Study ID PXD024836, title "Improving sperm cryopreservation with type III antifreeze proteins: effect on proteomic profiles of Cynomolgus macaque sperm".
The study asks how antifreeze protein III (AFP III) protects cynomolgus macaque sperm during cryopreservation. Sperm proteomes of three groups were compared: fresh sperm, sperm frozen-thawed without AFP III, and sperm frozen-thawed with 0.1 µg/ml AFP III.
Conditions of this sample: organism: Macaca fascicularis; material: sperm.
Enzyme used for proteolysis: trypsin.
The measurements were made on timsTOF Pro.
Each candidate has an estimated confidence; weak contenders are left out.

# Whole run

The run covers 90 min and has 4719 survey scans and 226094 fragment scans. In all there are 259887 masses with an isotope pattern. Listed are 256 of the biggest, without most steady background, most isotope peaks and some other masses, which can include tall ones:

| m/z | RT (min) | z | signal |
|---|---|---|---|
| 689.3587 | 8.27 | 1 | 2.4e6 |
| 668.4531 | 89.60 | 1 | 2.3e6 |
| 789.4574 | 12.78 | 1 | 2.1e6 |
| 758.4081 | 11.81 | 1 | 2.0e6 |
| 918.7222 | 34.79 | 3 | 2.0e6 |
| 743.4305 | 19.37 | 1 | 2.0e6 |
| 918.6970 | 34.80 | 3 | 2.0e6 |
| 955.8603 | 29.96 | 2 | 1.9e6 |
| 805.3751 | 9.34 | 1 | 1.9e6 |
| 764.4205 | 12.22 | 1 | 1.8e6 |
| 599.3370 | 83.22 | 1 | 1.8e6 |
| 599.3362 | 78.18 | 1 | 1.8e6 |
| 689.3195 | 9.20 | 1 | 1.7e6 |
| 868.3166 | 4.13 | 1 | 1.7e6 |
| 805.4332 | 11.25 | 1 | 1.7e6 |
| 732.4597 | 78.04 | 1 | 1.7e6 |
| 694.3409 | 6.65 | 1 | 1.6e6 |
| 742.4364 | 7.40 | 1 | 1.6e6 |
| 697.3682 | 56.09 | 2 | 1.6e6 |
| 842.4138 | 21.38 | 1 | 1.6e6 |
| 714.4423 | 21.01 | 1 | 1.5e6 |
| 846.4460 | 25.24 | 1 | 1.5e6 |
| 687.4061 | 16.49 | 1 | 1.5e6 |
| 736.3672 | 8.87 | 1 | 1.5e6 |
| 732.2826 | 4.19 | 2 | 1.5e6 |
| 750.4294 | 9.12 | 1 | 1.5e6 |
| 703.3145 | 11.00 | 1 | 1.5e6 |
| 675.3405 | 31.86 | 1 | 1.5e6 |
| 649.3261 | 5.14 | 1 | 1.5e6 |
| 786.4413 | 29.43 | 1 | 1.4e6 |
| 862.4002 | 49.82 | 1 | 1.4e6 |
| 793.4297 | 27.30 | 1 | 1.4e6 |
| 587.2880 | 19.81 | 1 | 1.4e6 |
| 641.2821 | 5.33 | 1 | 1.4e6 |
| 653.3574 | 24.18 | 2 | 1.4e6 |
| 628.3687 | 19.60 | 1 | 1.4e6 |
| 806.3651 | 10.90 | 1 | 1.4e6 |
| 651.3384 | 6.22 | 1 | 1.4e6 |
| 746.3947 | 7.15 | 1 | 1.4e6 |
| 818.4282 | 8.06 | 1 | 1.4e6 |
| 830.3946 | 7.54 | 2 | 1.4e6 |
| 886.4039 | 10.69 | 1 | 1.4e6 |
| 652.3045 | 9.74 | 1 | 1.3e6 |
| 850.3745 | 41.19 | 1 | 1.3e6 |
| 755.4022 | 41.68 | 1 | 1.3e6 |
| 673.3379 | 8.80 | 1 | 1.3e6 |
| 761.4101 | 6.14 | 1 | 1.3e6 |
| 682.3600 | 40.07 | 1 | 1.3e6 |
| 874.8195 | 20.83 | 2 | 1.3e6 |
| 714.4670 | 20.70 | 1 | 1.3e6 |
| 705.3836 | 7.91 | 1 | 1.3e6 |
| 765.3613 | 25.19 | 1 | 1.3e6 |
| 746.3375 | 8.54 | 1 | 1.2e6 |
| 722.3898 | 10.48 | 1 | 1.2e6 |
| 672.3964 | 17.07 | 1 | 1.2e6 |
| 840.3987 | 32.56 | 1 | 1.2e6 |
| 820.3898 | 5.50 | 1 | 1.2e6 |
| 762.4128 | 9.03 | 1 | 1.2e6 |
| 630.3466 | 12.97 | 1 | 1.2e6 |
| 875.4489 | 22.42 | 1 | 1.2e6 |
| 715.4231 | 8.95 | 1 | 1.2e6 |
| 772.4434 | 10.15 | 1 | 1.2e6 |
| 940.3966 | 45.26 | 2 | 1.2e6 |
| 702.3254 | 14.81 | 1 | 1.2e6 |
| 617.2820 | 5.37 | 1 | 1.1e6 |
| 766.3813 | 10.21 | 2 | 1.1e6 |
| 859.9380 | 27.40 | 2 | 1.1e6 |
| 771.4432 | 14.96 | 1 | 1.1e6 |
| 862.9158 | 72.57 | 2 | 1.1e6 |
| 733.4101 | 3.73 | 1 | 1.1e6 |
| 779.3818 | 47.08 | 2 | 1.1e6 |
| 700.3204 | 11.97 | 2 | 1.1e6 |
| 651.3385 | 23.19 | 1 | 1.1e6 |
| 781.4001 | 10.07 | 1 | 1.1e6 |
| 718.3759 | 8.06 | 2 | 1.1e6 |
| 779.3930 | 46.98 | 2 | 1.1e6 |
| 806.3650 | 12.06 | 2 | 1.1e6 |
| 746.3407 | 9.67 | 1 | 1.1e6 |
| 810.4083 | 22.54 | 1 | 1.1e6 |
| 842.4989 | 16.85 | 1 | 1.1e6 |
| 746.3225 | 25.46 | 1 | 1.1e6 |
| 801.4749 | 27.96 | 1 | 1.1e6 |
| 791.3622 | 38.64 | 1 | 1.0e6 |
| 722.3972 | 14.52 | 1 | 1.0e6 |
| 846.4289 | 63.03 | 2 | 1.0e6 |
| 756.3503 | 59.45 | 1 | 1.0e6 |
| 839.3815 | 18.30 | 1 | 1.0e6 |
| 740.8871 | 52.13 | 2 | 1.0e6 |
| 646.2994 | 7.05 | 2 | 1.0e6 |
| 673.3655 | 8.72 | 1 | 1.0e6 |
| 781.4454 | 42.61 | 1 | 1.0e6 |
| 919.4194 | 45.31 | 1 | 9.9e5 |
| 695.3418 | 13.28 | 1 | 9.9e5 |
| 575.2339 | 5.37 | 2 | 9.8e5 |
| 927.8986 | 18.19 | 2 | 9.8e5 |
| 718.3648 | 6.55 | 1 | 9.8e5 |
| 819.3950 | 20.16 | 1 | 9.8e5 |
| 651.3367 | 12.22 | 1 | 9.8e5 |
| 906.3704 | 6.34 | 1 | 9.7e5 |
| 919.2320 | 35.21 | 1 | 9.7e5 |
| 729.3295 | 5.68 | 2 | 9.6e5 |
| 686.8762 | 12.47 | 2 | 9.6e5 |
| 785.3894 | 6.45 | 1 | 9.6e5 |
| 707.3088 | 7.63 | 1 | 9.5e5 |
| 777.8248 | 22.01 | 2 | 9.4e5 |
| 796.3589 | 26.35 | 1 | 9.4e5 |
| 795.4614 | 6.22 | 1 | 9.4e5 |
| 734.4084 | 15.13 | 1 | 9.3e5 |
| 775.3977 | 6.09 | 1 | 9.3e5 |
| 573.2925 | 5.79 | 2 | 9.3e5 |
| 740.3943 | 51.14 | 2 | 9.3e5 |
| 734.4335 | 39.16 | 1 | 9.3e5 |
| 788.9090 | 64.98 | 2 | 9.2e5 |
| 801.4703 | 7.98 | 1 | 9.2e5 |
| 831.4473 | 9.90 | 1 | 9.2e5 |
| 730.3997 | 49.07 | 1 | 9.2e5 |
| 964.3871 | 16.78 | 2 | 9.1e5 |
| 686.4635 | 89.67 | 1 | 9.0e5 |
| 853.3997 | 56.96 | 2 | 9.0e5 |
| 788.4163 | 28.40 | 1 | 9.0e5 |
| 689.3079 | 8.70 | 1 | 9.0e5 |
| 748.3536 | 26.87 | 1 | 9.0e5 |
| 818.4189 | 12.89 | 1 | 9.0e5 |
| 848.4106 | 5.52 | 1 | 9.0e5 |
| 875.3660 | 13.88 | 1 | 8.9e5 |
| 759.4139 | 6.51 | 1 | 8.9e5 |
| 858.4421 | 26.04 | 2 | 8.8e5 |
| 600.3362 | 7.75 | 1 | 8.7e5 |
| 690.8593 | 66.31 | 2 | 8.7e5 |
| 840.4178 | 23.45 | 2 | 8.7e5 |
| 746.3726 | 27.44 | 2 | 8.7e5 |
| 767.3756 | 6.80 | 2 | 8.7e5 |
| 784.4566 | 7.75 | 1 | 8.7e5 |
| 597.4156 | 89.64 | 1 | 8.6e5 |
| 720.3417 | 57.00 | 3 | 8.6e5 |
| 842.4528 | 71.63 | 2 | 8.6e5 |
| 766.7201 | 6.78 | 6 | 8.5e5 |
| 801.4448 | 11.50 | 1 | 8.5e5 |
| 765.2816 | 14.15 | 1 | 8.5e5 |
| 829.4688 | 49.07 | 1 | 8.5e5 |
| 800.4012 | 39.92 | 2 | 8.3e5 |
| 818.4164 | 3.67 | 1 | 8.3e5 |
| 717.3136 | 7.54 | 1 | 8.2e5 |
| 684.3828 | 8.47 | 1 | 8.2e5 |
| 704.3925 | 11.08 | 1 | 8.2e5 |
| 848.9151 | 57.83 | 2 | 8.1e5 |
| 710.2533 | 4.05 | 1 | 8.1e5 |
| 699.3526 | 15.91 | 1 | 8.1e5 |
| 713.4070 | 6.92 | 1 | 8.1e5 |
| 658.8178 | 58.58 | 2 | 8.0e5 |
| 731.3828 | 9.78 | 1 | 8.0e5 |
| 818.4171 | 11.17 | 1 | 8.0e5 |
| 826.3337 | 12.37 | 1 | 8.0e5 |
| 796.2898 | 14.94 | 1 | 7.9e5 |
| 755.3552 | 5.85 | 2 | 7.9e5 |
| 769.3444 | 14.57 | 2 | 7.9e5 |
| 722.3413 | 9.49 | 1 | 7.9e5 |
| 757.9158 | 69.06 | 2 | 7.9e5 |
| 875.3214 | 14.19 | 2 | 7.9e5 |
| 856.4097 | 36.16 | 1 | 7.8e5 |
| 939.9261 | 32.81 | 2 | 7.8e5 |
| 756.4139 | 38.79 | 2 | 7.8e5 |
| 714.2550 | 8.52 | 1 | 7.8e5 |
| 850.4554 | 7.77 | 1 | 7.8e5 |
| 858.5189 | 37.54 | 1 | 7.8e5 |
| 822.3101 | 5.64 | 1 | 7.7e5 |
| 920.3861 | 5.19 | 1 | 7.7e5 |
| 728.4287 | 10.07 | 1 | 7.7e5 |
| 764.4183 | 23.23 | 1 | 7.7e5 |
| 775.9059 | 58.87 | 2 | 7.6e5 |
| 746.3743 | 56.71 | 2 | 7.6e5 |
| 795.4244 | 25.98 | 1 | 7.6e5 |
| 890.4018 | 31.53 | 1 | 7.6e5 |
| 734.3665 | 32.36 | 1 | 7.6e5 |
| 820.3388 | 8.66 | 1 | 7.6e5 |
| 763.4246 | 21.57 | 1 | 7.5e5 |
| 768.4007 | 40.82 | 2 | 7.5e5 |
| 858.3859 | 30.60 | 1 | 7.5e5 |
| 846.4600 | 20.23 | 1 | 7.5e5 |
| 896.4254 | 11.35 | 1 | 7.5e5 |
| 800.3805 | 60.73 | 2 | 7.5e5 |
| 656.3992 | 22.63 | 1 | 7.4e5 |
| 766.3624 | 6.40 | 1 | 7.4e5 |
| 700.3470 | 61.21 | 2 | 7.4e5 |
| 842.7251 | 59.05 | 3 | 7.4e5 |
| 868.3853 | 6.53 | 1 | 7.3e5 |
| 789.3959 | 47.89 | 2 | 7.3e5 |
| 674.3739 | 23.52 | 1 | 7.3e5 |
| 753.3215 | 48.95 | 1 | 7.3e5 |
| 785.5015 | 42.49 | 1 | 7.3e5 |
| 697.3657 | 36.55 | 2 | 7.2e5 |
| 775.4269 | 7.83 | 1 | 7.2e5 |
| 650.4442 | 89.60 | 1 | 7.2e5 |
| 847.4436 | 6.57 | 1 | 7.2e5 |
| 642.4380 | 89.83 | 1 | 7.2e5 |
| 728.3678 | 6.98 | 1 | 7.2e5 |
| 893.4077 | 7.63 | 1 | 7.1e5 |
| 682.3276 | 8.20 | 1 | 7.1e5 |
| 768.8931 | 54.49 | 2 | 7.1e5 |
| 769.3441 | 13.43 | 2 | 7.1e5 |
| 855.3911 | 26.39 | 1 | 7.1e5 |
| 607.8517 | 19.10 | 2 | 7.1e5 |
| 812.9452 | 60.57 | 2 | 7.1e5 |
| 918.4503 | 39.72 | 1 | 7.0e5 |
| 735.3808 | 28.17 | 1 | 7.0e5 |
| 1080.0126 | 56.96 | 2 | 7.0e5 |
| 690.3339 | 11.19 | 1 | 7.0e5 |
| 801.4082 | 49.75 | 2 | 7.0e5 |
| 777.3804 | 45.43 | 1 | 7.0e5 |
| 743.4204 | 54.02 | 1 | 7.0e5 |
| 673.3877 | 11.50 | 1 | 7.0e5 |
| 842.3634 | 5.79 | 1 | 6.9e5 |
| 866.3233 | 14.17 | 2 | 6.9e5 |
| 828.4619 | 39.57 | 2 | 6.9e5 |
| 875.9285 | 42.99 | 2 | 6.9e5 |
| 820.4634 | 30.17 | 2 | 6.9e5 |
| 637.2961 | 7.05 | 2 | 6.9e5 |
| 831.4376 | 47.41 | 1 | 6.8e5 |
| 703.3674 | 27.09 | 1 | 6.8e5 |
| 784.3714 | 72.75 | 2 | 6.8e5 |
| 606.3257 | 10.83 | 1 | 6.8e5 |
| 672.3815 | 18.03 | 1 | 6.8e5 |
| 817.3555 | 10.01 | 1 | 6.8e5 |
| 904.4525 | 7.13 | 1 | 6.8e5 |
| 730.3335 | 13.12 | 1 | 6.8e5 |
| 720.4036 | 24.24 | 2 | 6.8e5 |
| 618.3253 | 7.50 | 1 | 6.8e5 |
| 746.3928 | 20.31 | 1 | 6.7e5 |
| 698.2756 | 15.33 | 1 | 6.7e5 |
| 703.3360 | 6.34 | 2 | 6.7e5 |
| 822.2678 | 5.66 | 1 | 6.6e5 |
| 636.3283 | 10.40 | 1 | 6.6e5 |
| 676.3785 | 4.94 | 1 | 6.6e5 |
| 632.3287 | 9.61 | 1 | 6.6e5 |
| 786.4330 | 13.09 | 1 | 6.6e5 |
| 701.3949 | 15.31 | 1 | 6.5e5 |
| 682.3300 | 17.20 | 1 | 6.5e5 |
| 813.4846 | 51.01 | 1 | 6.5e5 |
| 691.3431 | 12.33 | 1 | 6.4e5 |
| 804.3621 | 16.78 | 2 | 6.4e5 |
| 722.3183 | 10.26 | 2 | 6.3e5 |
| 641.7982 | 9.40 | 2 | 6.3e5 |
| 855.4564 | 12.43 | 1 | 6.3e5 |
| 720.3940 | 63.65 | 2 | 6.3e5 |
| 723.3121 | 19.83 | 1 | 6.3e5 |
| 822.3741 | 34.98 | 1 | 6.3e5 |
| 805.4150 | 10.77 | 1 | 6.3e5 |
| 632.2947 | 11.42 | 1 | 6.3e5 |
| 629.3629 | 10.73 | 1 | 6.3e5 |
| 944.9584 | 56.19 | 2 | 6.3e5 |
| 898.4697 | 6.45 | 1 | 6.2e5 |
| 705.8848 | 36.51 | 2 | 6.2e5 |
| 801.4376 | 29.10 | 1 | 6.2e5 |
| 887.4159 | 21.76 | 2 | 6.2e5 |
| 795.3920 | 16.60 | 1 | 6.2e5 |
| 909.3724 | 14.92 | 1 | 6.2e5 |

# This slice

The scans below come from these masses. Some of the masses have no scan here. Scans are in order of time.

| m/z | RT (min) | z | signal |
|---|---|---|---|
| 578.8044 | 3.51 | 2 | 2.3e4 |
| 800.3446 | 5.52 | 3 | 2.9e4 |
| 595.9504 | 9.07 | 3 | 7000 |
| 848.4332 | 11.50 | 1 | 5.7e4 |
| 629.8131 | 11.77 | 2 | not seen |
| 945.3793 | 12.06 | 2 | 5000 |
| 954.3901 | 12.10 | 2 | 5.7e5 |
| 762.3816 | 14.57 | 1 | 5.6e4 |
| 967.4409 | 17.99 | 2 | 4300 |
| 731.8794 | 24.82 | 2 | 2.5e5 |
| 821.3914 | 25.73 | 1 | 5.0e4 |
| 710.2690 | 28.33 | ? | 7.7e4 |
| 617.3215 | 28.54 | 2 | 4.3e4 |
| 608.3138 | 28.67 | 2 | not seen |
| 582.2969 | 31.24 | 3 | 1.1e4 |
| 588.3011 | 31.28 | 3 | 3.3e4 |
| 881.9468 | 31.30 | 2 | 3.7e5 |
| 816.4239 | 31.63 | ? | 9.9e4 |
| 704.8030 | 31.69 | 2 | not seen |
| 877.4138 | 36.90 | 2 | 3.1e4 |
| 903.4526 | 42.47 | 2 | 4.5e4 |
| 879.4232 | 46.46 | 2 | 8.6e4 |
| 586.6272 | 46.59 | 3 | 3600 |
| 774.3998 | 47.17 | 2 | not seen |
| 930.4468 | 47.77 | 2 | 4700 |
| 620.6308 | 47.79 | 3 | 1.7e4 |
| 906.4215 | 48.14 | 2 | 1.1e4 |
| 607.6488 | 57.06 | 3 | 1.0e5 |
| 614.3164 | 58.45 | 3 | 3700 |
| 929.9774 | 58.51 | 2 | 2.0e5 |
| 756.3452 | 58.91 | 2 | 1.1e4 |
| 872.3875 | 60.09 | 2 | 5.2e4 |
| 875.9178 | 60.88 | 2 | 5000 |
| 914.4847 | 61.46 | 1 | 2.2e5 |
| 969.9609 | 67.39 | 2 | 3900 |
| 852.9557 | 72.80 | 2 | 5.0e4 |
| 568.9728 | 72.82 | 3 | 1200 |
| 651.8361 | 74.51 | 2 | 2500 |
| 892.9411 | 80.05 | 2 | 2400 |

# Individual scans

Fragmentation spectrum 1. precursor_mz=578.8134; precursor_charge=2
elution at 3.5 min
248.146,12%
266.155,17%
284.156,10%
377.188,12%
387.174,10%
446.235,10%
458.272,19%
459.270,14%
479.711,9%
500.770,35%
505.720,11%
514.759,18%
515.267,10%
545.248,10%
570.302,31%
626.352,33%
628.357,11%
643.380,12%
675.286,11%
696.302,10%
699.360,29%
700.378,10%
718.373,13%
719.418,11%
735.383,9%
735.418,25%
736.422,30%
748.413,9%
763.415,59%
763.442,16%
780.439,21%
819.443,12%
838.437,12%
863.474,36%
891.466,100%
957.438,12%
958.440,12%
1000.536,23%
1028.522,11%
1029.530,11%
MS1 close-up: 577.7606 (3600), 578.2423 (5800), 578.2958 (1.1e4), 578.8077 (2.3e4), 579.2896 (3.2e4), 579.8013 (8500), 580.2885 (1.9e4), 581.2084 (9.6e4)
Candidates: unknown

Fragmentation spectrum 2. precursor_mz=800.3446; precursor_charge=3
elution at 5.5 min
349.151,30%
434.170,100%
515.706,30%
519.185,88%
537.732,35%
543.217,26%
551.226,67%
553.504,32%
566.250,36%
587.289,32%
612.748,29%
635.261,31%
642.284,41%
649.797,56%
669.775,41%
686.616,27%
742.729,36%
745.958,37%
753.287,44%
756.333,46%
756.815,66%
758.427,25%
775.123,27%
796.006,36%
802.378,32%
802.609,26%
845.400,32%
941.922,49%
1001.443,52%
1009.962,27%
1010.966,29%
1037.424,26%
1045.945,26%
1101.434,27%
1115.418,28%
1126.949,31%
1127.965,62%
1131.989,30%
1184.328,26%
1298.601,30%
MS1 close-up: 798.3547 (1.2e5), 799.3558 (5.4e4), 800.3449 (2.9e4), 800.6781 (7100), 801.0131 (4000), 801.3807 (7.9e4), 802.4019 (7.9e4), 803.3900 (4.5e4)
Candidates:
  HEDHPHNYAPANEKN(deam)GNYYK - leaning
  HEDHPHNYAPANEKNGN(deam)YYK - doubtful
Explained peaks for the leading candidate:
- 434.170: b7^2+
- 519.185: b4
- 551.226: b9^2+
- 756.815: b13^2+
- 649.797: y11^2+
- 753.287: b6
- 587.289: y4
- 635.261: b11^2+
- 1126.949: b19^2+
- 515.706: b8^2+
- 1298.601: y11
- 1101.434: b9

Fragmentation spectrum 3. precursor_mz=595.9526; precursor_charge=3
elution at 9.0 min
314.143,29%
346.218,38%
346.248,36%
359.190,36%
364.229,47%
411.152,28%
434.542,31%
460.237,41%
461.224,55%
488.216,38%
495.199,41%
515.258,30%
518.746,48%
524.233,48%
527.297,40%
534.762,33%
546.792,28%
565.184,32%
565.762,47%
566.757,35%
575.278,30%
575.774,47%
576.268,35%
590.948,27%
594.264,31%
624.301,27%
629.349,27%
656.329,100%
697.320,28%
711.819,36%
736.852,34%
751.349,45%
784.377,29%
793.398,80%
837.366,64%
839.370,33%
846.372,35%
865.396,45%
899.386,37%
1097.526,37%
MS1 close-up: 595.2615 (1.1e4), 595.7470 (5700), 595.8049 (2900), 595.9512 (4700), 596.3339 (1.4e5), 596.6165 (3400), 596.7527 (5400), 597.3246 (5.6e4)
Candidates:
  HLLYEHQNNLTEM(ox)K - confident
Explained peaks:
- 656.329: b5
- 793.398: b6
- 461.224: b7^2+
- 524.233: y4
- 565.762: y9^2+
- 364.229: b3
- 751.349: y6
- 865.396: y7
- 460.237: y4-CH4SO
- 527.297: b4
- 346.218: b3-H2O
- 359.190: y3-CH4SO
- 711.819: y11^2+
- 566.757: b9-NH3^2+
- 575.278: b9^2+

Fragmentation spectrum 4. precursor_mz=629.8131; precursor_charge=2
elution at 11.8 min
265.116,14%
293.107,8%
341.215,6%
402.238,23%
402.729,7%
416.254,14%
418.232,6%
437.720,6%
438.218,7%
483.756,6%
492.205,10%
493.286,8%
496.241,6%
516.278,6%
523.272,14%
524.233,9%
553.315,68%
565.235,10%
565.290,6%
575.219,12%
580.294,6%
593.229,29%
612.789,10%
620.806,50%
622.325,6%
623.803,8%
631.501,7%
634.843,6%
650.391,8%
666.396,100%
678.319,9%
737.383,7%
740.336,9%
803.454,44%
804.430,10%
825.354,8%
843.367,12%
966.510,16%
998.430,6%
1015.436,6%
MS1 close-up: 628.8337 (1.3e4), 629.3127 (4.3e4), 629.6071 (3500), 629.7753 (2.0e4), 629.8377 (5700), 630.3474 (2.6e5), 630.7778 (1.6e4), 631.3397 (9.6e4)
Candidates:
  EYYHLHLQR - confident
Explained peaks:
- 666.396: y5
- 553.315: y4
- 620.806: precursor-H2O^2+
- 803.454: y6
- 593.229: b4
- 402.238: y6^2+
- 966.510: y7
- 265.116: a2
- 416.254: y3
- 575.219: b4-H2O
- 843.367: b6
- 565.235: a4
- 293.107: b2
- 825.354: b6-H2O
- 565.290: y8^2+
- 483.756: y7^2+

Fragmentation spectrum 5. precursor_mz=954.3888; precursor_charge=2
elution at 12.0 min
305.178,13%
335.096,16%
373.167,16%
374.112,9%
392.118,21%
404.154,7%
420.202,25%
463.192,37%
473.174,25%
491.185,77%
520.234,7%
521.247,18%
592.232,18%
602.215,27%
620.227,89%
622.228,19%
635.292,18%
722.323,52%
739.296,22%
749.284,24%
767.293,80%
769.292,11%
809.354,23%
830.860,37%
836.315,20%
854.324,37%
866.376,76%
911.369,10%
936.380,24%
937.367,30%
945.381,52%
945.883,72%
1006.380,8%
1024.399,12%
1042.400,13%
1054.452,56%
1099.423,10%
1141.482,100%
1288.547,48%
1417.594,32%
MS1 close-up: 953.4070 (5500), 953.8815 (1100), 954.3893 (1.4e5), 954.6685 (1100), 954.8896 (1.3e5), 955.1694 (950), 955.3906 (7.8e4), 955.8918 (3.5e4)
Candidates:
  SC(cam)SGVEFSTSGSSNTDTGK - confident
Explained peaks:
- 1141.482: y12
- 620.227: b6
- 767.293: b7
- 491.185: b5
- 866.376: y9
- 945.883: precursor-NH3^2+
- 1054.452: y11
- 945.381: precursor-H2O^2+
- 722.323: y7
- 1288.547: y13
- 854.324: b8
- 463.192: a5
- 830.860: y17^2+
- 1417.594: y14
- 937.367: b9-H2O
- 602.215: b6-H2O
- 473.174: b5-H2O
- 420.202: y4
- 749.284: b7-H2O
- 936.380: y10-NH3
- 809.354: y8
- 739.296: a7
- 392.118: b4
- 836.315: b8-H2O
- 635.292: y6
- 592.232: a6
- 521.247: y5
- 373.167: internal-SGVE
- 335.096: b3
- 1042.400: b10
- 305.178: y3
- 1024.399: b10-H2O
- 1099.423: b11
- 374.112: b4-H2O
- 404.154: internal-C(cam)SGV

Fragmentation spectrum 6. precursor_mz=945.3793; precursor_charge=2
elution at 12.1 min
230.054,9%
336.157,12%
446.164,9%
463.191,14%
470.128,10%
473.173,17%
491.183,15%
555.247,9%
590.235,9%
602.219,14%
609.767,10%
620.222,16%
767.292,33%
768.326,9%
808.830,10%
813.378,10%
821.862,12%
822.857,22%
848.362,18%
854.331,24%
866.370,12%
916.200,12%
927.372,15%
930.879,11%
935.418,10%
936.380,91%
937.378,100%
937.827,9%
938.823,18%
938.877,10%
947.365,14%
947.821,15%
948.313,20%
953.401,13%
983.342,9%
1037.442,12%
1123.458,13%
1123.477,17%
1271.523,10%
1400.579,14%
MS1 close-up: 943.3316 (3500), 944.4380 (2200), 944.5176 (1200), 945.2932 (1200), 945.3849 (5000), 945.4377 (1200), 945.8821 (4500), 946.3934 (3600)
Candidates: unknown

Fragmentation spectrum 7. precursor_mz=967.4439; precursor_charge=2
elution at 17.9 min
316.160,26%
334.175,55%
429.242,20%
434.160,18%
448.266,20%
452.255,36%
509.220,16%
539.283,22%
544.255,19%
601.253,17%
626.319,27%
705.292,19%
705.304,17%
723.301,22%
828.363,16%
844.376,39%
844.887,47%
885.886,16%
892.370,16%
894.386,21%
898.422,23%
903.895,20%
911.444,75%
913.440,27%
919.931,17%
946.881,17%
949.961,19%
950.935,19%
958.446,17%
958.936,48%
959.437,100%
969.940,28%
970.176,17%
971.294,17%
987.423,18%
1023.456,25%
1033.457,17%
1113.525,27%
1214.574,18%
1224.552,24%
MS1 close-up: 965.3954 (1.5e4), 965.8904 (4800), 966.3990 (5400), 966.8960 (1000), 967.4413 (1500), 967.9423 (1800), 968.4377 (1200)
Candidates:
  VFSLC(cam)NTSNPTSSSPAHK - fairly confident
Explained peaks:
- 959.437: precursor-NH3^2+ isotope
- 911.444: y9
- 334.175: b3
- 958.936: precursor-NH3^2+
- 844.376: y16^2+
- 452.255: y4
- 626.319: y6
- 316.160: b3-H2O
- 1023.456: b9
- 539.283: y5
- 894.386: b17^2+
- 429.242: b4-H2O
- 958.446: precursor-H2O^2+
- 885.886: b17-NH3^2+
- 892.370: b8-NH3

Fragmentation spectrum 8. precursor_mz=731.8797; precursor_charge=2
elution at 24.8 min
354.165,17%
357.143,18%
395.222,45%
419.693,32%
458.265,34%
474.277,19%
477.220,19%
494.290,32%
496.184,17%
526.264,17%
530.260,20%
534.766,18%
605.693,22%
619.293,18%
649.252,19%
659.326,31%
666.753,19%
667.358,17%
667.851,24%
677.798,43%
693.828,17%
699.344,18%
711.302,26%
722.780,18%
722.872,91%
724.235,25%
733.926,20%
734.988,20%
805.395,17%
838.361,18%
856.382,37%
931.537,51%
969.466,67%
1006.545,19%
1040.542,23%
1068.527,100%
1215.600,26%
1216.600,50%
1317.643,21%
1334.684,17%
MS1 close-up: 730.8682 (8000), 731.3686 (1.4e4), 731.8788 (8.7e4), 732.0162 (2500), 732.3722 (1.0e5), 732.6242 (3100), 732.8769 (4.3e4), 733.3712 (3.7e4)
Candidates:
  EGNRPTNSIVFTK - confident
Explained peaks:
- 1068.527: b10
- 722.872: precursor-H2O^2+
- 969.466: b9
- 395.222: y3
- 856.382: b8
- 419.693: b8-H2O^2+
- 494.290: y4
- 1215.600: b11
- 1040.542: a10
- 1006.545: y9
- 534.766: b10^2+
- 838.361: b8-H2O
- 667.358: y12^2+
- 526.264: b10-NH3^2+

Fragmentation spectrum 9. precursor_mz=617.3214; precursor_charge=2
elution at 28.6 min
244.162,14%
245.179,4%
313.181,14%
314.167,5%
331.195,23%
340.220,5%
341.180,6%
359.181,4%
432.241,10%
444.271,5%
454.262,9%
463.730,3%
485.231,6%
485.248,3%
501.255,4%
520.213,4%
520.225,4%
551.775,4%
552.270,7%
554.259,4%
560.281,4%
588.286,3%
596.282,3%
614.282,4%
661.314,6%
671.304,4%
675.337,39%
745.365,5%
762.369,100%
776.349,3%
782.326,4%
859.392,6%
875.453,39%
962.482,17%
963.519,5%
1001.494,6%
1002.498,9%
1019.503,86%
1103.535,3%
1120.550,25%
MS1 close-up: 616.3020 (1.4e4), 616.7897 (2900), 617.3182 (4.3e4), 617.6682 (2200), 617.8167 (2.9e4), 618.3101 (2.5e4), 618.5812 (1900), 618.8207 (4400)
Candidates:
  LTGSLSGWTSPK - confident
Explained peaks:
- 762.369: y7
- 1019.503: y10
- 875.453: y8
- 675.337: y6
- 1120.550: y11
- 331.195: y3
- 962.482: y9
- 313.181: y3-H2O
- 244.162: y2
- 432.241: y4
- 454.262: b5-H2O
- 552.270: y11-NH3^2+
- 341.180: b4-H2O
- 1001.494: y10-H2O
- 314.167: y3-NH3
- 551.775: y11-H2O^2+
- 501.255: y10-H2O^2+

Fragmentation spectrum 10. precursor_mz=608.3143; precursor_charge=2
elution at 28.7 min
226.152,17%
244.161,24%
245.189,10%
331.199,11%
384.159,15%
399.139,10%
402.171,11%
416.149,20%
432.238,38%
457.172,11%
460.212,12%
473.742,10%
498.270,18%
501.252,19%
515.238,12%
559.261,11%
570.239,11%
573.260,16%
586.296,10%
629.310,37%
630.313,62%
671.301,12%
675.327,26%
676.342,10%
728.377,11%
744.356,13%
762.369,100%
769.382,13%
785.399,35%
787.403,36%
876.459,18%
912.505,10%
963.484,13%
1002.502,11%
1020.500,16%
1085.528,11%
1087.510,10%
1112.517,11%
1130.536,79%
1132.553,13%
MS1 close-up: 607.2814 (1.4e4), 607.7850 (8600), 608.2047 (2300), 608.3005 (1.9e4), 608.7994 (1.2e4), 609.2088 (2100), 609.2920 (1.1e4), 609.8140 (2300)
Candidates:
  LTGS(-h2o)LSGWTSPK - doubtful
  LT(-h2o)GSLSGWTSPK - doubtful
The doubt is over which residue is modified.
Explained peaks for the leading candidate:
- 762.369: y7
- 432.238: y4
- 675.327: y6
- 244.161: y2
- 501.252: y10^2+
- 226.152: y2-H2O
- 744.356: y7-H2O
- 331.199: y3
- 1085.528: y11-NH3

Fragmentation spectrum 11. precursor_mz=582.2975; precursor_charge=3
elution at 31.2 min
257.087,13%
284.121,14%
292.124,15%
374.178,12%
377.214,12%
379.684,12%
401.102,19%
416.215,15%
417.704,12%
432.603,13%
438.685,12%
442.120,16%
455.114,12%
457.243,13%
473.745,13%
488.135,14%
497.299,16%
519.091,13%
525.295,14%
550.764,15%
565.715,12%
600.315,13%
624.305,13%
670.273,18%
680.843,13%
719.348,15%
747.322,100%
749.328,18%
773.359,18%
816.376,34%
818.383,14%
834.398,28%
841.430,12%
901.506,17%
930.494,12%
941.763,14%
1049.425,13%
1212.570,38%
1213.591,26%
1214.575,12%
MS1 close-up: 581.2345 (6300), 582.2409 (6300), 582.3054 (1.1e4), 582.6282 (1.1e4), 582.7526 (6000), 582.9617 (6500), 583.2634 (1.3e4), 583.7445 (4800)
Candidates: no reliable match

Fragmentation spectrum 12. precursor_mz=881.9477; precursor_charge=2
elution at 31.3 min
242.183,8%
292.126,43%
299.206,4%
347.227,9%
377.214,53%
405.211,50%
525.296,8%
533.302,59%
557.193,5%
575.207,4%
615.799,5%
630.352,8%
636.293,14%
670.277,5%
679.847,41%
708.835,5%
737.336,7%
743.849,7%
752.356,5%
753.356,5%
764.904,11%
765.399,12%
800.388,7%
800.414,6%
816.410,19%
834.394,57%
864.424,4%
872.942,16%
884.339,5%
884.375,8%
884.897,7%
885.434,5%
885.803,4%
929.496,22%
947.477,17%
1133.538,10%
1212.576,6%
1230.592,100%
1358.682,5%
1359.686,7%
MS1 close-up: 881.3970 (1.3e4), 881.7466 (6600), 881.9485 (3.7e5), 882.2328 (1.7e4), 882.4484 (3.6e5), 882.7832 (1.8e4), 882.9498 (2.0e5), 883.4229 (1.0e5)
Candidates:
  YAGLKPGELPTC(cam)ESLK - confident
Explained peaks:
- 1230.592: y11
- 533.302: b5
- 834.394: y7
- 377.214: a4
- 405.211: b4
- 292.126: b3
- 679.847: y12^2+
- 929.496: b9
- 816.410: b8
- 947.477: y8
- 872.942: precursor-H2O^2+
- 636.293: y5
- 765.399: y14^2+ isotope
- 764.904: y14^2+
- 1133.538: y10
- 347.227: y3
- 242.183: y2-H2O
- 630.352: b6
- 737.336: y6
- 1359.686: y12 isotope
- 743.849: b14-NH3^2+
- 800.388: b15-NH3^2+
- 800.414: y15^2+
- 1212.576: y11-H2O
- 708.835: b13^2+
- 752.356: b14^2+
- 615.799: y11^2+
- 1358.682: y12
- 575.207: internal-PTC(cam)ES
- 299.206: internal-GLK

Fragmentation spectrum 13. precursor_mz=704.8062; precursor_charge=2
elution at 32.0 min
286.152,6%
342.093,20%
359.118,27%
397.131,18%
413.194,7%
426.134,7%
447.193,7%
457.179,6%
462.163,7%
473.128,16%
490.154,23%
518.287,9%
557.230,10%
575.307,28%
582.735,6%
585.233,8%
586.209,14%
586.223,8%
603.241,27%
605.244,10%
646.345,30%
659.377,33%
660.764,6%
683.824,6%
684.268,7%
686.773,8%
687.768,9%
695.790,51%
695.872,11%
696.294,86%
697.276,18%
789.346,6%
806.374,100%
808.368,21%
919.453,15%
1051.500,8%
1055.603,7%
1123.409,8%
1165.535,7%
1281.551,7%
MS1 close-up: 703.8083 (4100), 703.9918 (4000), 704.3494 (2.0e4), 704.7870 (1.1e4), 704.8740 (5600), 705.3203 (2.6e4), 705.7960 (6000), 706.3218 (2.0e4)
Candidates:
  QDDMIC(cam)AGSVQGK - confident
Explained peaks:
- 806.374: y8
- 696.294: precursor-NH3^2+
- 695.790: precursor-H2O^2+
- 646.345: y7
- 575.307: y6
- 603.241: b5
- 359.118: b3
- 490.154: b4
- 342.093: b3-NH3
- 473.128: b4-NH3
- 919.453: y9
- 518.287: y5
- 585.233: b5-H2O
- 586.223: b5-NH3
- 1165.535: y11
- 462.163: a4
- 789.346: y8-NH3

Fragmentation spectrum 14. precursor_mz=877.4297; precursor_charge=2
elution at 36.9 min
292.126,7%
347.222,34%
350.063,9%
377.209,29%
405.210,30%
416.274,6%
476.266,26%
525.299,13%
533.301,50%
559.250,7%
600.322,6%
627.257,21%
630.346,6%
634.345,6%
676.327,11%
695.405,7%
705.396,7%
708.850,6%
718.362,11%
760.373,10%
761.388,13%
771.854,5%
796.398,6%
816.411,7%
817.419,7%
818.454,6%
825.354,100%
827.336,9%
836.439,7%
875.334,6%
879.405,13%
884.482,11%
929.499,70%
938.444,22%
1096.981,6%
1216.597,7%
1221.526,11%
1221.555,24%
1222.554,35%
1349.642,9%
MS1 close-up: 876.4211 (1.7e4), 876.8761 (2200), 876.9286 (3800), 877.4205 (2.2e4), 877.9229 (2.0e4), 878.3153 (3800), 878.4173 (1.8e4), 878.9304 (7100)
Compared with scan 12, this peptide measures about 9.04 Da lighter. Recurring here: scan 12's b3, b4, b5, b6, b8, b9 and y3. Moved by the same mass: that scan's y5 to 627.257, y7 to 825.354, y8 to 938.444, y11 to 1221.555, y12 to 1349.642.
Candidates:
  YAGLKPGELPTC(triox)ESLK - fairly confident
Explained peaks:
- 825.354: y7
- 929.499: b9
- 533.301: b5
- 1222.554: y11 isotope
- 347.222: y3
- 405.210: b4
- 476.266: y4
- 1221.555: y11
- 938.444: y8
- 627.257: y5
- 760.373: y14^2+
- 1349.642: y12
- 817.419: b8 isotope
- 292.126: b3
- 816.411: b8
- 630.346: b6

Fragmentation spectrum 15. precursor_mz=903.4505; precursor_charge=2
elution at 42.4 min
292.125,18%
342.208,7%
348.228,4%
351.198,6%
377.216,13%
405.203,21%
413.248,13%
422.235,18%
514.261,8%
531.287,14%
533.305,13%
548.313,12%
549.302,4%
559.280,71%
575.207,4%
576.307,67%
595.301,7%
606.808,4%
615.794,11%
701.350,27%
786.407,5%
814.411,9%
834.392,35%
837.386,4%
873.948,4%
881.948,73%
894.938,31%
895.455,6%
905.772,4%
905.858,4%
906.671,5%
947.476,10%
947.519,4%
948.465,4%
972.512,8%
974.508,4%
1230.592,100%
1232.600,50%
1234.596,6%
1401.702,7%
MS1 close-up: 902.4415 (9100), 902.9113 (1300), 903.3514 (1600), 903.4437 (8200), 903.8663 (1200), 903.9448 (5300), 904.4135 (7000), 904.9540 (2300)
Candidates:
  YAGLK(carb)PGELPTC(cam)ESLK - tentative
Explained peaks:
- 1230.592: y11
- 559.280: b5-NH3
- 576.307: b5
- 834.392: y7
- 894.938: precursor-NH3^2+
- 701.350: y12^2+
- 405.203: b4
- 292.125: b3
- 377.216: a4
- 413.248: internal-AGLK(carb)
- 548.313: a5
- 615.794: y11^2+
- 947.476: y8
- 972.512: b9
- 1401.702: y12
- 342.208: internal-GLK(carb)
- 595.301: internal-PGELPT
- 786.407: y14^2+
- 606.808: y11-H2O^2+
- 575.207: internal-PTC(cam)ES

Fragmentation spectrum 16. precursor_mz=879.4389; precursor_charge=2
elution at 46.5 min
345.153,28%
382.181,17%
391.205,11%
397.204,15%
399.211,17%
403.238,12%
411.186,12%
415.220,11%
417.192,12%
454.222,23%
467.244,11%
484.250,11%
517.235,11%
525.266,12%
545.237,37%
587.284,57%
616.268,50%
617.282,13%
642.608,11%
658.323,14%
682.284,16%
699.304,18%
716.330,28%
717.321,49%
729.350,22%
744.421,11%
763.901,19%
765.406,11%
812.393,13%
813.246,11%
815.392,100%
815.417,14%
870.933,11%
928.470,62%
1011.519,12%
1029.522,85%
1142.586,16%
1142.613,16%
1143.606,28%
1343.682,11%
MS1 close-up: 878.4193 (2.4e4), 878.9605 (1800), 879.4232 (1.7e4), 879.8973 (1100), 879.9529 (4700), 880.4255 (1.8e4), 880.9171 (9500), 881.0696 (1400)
Candidates:
  AC(cam)LAEAITLVESTHSR - confident
Explained peaks:
- 815.392: y7
- 1029.522: y9
- 928.470: y8
- 587.284: y5
- 616.268: b6
- 545.237: b5
- 345.153: b3
- 716.330: y6
- 729.350: b7
- 763.901: y14^2+
- 699.304: y6-NH3
- 399.211: y3
- 382.181: y3-NH3
- 1142.613: y10
- 812.393: b8-H2O
- 417.192: internal-VEST
- 1011.519: y9-H2O
- 517.235: a5
- 870.933: precursor-NH3^2+

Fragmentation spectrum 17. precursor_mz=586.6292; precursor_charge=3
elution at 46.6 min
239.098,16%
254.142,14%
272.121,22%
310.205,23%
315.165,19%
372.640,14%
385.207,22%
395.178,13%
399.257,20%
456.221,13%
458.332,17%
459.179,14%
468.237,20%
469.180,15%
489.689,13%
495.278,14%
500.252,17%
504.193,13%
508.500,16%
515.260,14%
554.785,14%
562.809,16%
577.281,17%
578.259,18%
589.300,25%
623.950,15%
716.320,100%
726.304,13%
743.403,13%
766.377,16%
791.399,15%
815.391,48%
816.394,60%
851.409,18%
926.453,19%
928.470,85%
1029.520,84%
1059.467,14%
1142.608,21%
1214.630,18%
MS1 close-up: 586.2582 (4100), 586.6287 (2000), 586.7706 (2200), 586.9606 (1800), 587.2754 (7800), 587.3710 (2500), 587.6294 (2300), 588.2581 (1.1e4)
The same neutral mass as scan 16, in a different charge state and at about the same time. Recurring here: scan 16's y6, y7, y8, y9 and y10.
Candidates:
  AC(cam)LAEAITLVESTHSR - fairly confident
Explained peaks:
- 716.320: y6
- 928.470: y8
- 1029.520: y9
- 815.391: y7
- 385.207: internal-LAEA
- 272.121: internal-AEA
- 1142.608: y10
- 399.257: internal-AITL
- 500.252: y4
- 562.809: y10-H2O^2+
- 515.260: y9^2+
- 456.221: y8-NH3^2+

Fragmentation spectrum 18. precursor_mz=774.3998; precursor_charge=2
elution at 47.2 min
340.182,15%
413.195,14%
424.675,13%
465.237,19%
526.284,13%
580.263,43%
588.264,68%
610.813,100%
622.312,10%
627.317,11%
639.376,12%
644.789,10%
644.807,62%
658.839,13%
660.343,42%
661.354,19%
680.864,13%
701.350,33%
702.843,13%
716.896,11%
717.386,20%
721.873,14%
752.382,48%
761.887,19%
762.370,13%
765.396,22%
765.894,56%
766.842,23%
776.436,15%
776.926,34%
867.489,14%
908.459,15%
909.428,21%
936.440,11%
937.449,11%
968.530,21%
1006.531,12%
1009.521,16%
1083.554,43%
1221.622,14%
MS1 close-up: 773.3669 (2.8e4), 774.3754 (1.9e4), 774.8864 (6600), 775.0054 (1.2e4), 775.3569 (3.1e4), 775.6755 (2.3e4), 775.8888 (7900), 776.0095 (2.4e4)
Candidates:
  DLVHDTVEHELIK - confident
Explained peaks:
- 610.813: y10^2+
- 588.264: b10^2+
- 644.807: b11^2+
- 765.894: precursor-NH3^2+
- 1083.554: y9
- 580.263: b5
- 660.343: y11^2+
- 701.350: b12^2+
- 765.396: precursor-H2O^2+
- 968.530: y8
- 909.428: b8
- 465.237: b4
- 867.489: y7
- 762.370: b7-H2O
- 639.376: y5
- 716.896: y12^2+

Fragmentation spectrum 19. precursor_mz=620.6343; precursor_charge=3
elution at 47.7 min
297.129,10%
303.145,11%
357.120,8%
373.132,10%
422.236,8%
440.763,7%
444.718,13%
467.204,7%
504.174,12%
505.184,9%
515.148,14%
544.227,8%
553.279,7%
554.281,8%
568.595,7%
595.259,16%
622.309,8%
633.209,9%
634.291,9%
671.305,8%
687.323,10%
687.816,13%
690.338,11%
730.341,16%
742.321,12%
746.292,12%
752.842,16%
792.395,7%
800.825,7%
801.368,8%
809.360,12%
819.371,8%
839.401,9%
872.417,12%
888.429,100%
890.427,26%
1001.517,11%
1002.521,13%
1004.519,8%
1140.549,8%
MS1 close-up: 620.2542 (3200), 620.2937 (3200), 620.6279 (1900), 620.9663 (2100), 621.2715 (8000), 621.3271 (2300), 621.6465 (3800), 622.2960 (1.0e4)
Candidates:
  LLEMNEELPTHMQFK - confident
Explained peaks:
- 888.429: y7
- 730.341: b6
- 595.259: internal-PTHMQ
- 752.842: y12^2+
- 444.718: y7^2+
- 1002.521: y8 isotope
- 504.174: internal-EMNE
- 1001.517: y8
- 690.338: y5
- 373.132: internal-NEE
- 687.323: y11^2+
- 544.227: internal-HMQF
- 422.236: y3
- 467.204: internal-PTHM
- 553.279: y4

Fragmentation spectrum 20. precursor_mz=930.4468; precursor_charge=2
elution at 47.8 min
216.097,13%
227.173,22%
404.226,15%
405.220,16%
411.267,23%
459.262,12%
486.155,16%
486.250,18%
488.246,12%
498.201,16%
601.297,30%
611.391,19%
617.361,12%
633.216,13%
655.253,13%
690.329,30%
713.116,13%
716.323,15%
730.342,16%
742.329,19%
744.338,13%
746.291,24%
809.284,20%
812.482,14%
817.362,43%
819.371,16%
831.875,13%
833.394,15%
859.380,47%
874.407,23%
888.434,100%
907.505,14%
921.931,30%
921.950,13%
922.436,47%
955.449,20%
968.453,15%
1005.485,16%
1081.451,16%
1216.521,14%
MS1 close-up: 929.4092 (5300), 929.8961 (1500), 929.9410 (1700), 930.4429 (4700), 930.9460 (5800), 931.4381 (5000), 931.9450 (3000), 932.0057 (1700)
Same neutral mass as scan 19, in a different charge state and at about the same time. The peaks in common include that scan's b6, y5 and y7.
Candidates:
  LLEMNEELPTHMQFK - fairly confident
Explained peaks:
- 888.434: y7
- 859.380: b7
- 922.436: precursor-NH3^2+ isotope
- 817.362: y13^2+
- 601.297: b5
- 690.329: y5
- 921.931: precursor-NH3^2+
- 227.173: b2
- 742.329: internal-PTHMQF
- 730.342: b6
- 404.226: y3-H2O
- 744.338: y12-NH3^2+

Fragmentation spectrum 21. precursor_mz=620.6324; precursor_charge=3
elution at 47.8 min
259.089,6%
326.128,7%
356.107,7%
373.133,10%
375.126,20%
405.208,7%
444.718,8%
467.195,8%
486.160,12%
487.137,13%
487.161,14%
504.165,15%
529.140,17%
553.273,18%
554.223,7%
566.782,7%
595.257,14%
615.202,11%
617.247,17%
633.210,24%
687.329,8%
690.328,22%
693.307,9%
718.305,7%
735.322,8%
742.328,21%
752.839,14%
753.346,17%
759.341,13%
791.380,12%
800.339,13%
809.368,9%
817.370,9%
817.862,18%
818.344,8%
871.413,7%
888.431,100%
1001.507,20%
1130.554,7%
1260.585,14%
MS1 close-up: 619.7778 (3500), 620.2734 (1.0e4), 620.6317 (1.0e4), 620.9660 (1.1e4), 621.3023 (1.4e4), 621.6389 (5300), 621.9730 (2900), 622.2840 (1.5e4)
Same neutral mass as scan 20, at another charge and at about the same time. Shared peaks include that scan's y5, y7 and y13^2+.
Candidates:
  LLEMNEELPTHMQFK - confident
Explained peaks:
- 888.431: y7
- 690.328: y5
- 742.328: internal-PTHMQF
- 375.126: internal-EMN
- 1001.507: y8
- 553.273: y4
- 753.346: y12^2+ isotope
- 595.257: internal-PTHMQ
- 752.839: y12^2+
- 791.380: y6
- 373.133: internal-NEE
- 817.370: y13^2+
- 687.329: y11^2+
- 444.718: y7^2+
- 405.208: y3-NH3
- 871.413: y7-NH3
- 1130.554: y9
- 259.089: internal-EE

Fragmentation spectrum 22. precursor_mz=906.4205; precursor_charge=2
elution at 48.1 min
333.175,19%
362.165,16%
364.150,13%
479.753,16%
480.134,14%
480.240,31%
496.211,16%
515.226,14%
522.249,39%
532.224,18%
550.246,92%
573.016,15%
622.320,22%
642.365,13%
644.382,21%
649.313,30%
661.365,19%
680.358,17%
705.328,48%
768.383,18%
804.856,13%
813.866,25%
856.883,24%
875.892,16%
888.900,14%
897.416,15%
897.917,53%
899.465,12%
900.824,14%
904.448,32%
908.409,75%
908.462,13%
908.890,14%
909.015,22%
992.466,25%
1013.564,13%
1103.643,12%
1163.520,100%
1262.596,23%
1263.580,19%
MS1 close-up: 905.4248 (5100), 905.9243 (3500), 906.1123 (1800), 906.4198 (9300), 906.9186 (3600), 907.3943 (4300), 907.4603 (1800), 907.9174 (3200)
Candidates:
  VSTDFVGDSHSSIFDAK - confident
Explained peaks:
- 1163.520: y11
- 550.246: b5
- 908.409: b9
- 897.917: precursor-NH3^2+
- 705.328: y13^2+
- 522.249: a5
- 904.448: y8
- 480.240: y4
- 649.313: b6
- 856.883: y16^2+
- 1262.596: y12
- 333.175: y3
- 680.358: y6
- 897.416: precursor-H2O^2+
- 364.150: internal-TDF
- 804.856: y15-NH3^2+

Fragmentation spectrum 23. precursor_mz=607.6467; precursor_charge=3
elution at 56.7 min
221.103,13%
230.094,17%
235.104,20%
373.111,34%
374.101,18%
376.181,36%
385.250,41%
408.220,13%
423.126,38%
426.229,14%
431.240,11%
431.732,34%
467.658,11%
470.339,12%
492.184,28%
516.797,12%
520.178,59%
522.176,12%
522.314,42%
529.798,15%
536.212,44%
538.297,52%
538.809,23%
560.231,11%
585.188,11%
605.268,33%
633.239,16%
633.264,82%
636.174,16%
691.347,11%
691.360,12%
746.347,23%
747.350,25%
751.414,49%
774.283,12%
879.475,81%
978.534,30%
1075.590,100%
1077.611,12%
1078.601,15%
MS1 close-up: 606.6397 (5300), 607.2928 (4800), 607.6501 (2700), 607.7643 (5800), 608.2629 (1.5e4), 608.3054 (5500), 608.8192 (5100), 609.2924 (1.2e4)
Candidates:
  PC(cam)DFLIPVQTQHPIR - confident
Explained peaks:
- 1075.590: y9
- 633.264: b5
- 879.475: y7
- 520.178: b4
- 538.297: y9^2+
- 751.414: y6
- 536.212: internal-C(cam)DFL
- 522.314: y4
- 385.250: y3
- 423.126: internal-C(cam)DF
- 376.181: internal-DFL
- 373.111: b3
- 431.732: y7-NH3^2+
- 605.268: a5
- 978.534: y8
- 492.184: a4
- 746.347: b6
- 230.094: a2
- 529.798: y9-NH3^2+
- 426.229: internal-PVQT
- 431.240: y7-H2O^2+
- 691.347: internal-PVQTQH

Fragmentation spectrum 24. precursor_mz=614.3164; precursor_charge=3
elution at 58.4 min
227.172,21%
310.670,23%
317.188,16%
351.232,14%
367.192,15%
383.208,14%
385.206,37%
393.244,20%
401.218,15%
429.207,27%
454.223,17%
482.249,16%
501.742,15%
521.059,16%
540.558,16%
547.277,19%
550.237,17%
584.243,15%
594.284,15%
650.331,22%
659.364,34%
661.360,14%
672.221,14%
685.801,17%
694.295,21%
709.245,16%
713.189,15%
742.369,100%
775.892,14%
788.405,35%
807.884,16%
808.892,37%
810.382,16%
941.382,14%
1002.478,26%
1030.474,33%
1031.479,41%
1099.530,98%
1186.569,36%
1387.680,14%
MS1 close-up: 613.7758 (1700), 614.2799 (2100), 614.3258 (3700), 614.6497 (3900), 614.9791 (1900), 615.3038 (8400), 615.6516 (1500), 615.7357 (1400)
Candidates:
  ILMPSLSPT(-h2o)MEEGNIVK - fairly confident
Explained peaks:
- 742.369: y14^2+
- 1099.530: y10
- 385.206: internal-PSLS
- 1186.569: y11
- 788.405: y7
- 659.364: y6
- 1002.478: y9
- 650.331: y12^2+
- 227.172: b2
- 807.884: y15^2+
- 501.742: y9^2+

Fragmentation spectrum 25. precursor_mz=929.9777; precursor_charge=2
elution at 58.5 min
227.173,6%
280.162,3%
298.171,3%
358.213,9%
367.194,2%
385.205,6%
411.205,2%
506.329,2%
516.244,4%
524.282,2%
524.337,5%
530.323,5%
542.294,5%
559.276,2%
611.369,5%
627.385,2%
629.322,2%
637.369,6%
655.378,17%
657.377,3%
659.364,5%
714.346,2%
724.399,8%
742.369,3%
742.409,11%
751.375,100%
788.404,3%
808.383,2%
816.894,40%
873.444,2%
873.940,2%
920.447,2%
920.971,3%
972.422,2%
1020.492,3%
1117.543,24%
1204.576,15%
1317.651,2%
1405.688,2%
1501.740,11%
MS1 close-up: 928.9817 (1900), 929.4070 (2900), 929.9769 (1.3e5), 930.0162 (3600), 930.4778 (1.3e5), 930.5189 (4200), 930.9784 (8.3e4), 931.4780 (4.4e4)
Compared with scan 24, the neutral mass is about 18.01 Da heavier. Recurring here: that scan's b2, y6 and y7. Moved by the same mass, divided by the ion's charge: that scan's y9 to 1020.492, y10 to 1117.543, y11 to 1204.576, y14^2+ to 751.375, y15^2+ to 816.894.
Candidates:
  ILMPSLSPTMEEGNIVK - confident
Explained peaks:
- 751.375: y14^2+
- 816.894: y15^2+
- 1117.543: y10
- 655.378: b6
- 1204.576: y11
- 1501.740: y14
- 742.409: b7
- 358.213: b3
- 724.399: b7-H2O
- 385.205: internal-PSLS
- 637.369: b6-H2O
- 227.173: b2
- 542.294: b5
- 530.323: y5
- 659.364: y6
- 788.404: y7
- 920.971: precursor-H2O^2+
- 280.162: internal-PSL-H2O
- 742.369: y14-H2O^2+
- 1020.492: y9
- 298.171: internal-PSL
- 873.940: y16^2+ isotope
- 559.276: y10^2+
- 627.385: a6
- 1317.651: y12
- 524.282: b5-H2O
- 808.383: y15-NH3^2+
- 873.444: y16^2+

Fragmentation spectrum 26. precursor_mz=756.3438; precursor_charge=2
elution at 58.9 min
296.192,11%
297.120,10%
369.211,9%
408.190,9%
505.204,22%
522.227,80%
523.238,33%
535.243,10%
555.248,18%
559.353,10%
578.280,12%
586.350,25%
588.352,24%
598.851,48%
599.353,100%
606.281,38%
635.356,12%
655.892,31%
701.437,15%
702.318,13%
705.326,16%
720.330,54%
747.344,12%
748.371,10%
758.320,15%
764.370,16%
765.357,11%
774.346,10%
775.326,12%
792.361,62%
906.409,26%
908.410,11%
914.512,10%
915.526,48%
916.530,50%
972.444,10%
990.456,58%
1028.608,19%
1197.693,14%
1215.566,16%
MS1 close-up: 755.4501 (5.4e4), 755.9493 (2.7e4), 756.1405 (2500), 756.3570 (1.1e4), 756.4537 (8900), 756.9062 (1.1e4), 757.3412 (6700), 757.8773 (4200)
Candidates:
  DKYQAWPTPQMF - fairly confident
Explained peaks:
- 522.227: y4
- 792.361: b6
- 990.456: b8
- 720.330: y6
- 606.281: b5
- 906.409: y7
- 505.204: y4-NH3
- 1215.566: b10
- 702.318: y6-H2O
- 747.344: precursor-H2O^2+
- 775.326: b6-NH3
- 297.120: y2
- 535.243: b4
- 774.346: b6-H2O
- 972.444: b8-H2O

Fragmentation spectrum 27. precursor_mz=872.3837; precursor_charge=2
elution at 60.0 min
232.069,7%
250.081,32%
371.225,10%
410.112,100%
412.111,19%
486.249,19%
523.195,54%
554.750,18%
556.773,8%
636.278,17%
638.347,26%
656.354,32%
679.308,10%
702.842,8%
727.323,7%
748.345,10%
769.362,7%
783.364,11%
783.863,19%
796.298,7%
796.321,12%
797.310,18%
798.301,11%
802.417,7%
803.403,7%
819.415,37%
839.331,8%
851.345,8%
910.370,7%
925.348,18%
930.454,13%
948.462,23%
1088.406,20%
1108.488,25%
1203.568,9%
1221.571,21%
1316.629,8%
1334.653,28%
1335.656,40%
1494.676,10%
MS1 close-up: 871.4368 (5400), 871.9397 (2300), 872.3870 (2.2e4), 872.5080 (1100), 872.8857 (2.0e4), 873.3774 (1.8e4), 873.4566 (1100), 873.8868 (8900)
Candidates:
  EKLDGLYEC(cam)ILC(cam)AC(cam) - confident
Explained peaks:
- 410.112: y3
- 523.195: y4
- 1335.656: b11 isotope
- 819.415: b7
- 250.081: y2
- 656.354: b6
- 1334.653: b11
- 638.347: b6-H2O
- 1108.488: b9
- 948.462: b8
- 1221.571: b10
- 1088.406: y8
- 783.863: b13^2+ isotope
- 486.249: b4
- 554.750: b9^2+
- 925.348: y7
- 636.278: y5
- 930.454: b8-H2O
- 783.364: b13^2+
- 1494.676: b12
- 371.225: b3
- 1203.568: b10-H2O

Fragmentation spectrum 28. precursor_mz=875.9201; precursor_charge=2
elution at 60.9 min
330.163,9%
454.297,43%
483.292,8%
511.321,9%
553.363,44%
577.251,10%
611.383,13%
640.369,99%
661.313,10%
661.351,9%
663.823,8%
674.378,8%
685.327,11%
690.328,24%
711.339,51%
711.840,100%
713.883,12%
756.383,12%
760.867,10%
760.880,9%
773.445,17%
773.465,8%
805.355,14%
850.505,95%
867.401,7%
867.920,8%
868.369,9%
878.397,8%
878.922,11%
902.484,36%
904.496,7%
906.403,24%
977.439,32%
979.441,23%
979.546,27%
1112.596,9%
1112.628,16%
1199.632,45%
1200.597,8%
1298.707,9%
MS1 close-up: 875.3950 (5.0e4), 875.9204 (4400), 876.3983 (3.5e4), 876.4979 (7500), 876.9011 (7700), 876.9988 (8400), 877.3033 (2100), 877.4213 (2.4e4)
Candidates:
  TEVPFSIATDNLQC(cam)R - confident
Explained peaks:
- 711.339: y12^2+
- 977.439: y8
- 690.328: y5
- 906.403: y7
- 805.355: y6
- 756.383: b7-H2O
- 661.313: b6
- 330.163: b3
- 760.880: y13^2+
- 867.401: precursor-NH3^2+

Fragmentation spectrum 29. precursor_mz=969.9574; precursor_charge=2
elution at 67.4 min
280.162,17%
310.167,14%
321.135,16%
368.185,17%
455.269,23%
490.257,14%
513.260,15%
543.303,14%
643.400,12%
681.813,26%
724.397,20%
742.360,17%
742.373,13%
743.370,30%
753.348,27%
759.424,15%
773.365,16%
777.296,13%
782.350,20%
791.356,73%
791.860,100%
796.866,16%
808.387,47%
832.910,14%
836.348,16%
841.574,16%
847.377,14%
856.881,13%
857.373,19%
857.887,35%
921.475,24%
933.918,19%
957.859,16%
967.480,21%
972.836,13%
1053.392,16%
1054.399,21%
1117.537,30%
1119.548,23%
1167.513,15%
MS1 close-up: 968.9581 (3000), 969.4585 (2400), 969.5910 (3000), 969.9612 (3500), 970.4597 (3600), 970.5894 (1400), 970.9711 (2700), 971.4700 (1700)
Candidates:
  ILMPSLS(ph)PTMEEGNIVK - tentative
  ILMPS(ph)LSPTMEEGNIVK - doubtful
The doubt is over which residue is modified.
Explained peaks for the leading candidate:
- 791.860: y14^2+ isotope
- 791.356: y14^2+
- 1117.537: y10
- 455.269: b4
- 782.350: y14-H2O^2+
- 724.397: b7-H3PO4
- 742.373: y14-H3PO4^2+
- 856.881: y15^2+

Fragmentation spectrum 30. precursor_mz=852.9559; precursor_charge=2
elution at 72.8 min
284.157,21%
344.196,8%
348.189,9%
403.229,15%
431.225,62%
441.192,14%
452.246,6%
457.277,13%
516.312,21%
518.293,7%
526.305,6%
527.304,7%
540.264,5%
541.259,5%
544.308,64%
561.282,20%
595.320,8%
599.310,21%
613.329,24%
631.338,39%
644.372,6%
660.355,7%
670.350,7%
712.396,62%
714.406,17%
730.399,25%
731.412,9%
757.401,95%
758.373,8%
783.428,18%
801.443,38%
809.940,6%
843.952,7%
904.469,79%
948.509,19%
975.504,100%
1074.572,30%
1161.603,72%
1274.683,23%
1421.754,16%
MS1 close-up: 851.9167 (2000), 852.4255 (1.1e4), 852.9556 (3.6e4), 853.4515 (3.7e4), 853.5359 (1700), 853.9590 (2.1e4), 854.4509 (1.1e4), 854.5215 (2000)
Candidates:
  SPVFLSVAFPVEDVAK - confident
Explained peaks:
- 975.504: y9
- 757.401: y7
- 904.469: y8
- 1161.603: y11
- 544.308: b5
- 712.396: b7-H2O
- 431.225: b4
- 631.338: b6
- 801.443: b8
- 1074.572: y10
- 730.399: b7
- 613.329: b6-H2O
- 1274.683: y12
- 516.312: a5
- 284.157: b3
- 561.282: y5
- 948.509: b9
- 783.428: b8-H2O
- 1421.754: y13
- 403.229: a4
- 441.192: internal-PVED
- 457.277: internal-PVFL
- 348.189: internal-FLS
- 344.196: internal-PVF
- 843.952: precursor-H2O^2+
- 660.355: y6
- 540.264: internal-PVEDV

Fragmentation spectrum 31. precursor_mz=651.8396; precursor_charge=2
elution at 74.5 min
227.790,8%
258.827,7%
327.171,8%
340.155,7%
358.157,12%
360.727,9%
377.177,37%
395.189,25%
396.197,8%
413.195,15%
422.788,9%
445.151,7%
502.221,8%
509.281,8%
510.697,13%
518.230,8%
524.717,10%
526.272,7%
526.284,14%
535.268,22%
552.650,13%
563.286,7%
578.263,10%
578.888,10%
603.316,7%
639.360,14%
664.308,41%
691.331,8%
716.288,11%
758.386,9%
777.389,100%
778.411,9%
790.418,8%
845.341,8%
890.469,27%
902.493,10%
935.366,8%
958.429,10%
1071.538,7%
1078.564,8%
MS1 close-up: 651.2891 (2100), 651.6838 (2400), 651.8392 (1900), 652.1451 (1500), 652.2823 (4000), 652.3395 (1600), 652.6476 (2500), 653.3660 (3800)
Candidates:
  (pyro)-QLTSLLEDVSSK - fairly confident
Explained peaks:
- 777.389: y7
- 664.308: y6
- 890.469: y8
- 395.189: b4-H2O
- 535.268: y5
- 413.195: b4
- 526.284: b5
- 639.360: b6
- 358.157: internal-LED
- 1078.564: y10

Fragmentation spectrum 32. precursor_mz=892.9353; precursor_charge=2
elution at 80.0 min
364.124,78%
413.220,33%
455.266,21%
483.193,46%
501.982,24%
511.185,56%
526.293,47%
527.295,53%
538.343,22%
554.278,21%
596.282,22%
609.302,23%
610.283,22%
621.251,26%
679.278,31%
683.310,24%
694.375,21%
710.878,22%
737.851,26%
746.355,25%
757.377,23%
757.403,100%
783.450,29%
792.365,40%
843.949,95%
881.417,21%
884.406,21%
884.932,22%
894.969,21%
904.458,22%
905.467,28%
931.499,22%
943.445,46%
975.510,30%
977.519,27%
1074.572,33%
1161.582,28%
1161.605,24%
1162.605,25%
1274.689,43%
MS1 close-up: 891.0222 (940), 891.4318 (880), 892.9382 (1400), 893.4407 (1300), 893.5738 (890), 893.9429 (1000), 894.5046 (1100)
Against scan 30, this peptide measures about 79.96 Da heavier. The peaks in common include that scan's y7, y9, y10, y11 and y12. Moved by the same mass: scan 30's b3 to 364.124, b8 to 881.417.
Candidates:
  S(ph)PVFLSVAFPVEDVAK - fairly confident
Explained peaks:
- 757.403: y7
- 843.949: precursor-H3PO4^2+
- 364.124: b3
- 1274.689: y12
- 792.365: b7-H2O
- 1074.572: y10
- 975.510: y9
- 1162.605: y11 isotope
- 1161.605: y11
- 881.417: b8

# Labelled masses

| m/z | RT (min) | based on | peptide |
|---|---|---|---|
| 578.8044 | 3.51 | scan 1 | unknown |
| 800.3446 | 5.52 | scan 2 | HEDHPHNYAPANEKN(deam)GNYYK (uncertain) |
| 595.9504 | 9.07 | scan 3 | HLLYEHQNNLTEM(ox)K |
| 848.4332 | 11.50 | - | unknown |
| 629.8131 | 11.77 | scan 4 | EYYHLHLQR |
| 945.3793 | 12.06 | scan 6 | unknown |
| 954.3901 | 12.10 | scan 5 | SC(cam)SGVEFSTSGSSNTDTGK |
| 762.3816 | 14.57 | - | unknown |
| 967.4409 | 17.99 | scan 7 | VFSLC(cam)NTSNPTSSSPAHK |
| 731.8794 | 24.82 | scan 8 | EGNRPTNSIVFTK |
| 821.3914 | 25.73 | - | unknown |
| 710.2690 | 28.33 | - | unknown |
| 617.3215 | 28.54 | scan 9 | LTGSLSGWTSPK |
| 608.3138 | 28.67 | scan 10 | LTGS(-h2o)LSGWTSPK (only a guess) |
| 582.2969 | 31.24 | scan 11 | unknown |
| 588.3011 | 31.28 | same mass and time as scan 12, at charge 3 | YAGLKPGELPTC(cam)ESLK |
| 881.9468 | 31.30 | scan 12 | YAGLKPGELPTC(cam)ESLK |
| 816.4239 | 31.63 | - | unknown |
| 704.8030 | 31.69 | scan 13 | QDDMIC(cam)AGSVQGK |
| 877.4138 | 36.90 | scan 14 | YAGLKPGELPTC(triox)ESLK |
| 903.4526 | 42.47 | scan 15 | YAGLK(carb)PGELPTC(cam)ESLK (only a guess) |
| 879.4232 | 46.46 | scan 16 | AC(cam)LAEAITLVESTHSR |
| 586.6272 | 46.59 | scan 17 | AC(cam)LAEAITLVESTHSR |
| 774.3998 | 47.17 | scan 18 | DLVHDTVEHELIK |
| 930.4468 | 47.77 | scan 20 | LLEMNEELPTHMQFK |
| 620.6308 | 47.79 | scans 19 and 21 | LLEMNEELPTHMQFK |
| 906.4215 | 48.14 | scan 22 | VSTDFVGDSHSSIFDAK |
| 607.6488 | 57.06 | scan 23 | PC(cam)DFLIPVQTQHPIR |
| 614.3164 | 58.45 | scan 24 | ILMPSLSPT(-h2o)MEEGNIVK |
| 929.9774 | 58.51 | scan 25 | ILMPSLSPTMEEGNIVK |
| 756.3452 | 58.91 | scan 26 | DKYQAWPTPQMF |
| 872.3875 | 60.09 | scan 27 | EKLDGLYEC(cam)ILC(cam)AC(cam) |
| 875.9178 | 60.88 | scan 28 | TEVPFSIATDNLQC(cam)R |
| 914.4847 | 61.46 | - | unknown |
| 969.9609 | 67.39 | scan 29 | ILMPSLS(ph)PTMEEGNIVK (only a guess) |
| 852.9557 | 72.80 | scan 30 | SPVFLSVAFPVEDVAK |
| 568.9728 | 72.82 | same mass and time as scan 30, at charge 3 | SPVFLSVAFPVEDVAK |
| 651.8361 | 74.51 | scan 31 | (pyro)-QLTSLLEDVSSK |
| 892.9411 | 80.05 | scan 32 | S(ph)PVFLSVAFPVEDVAK |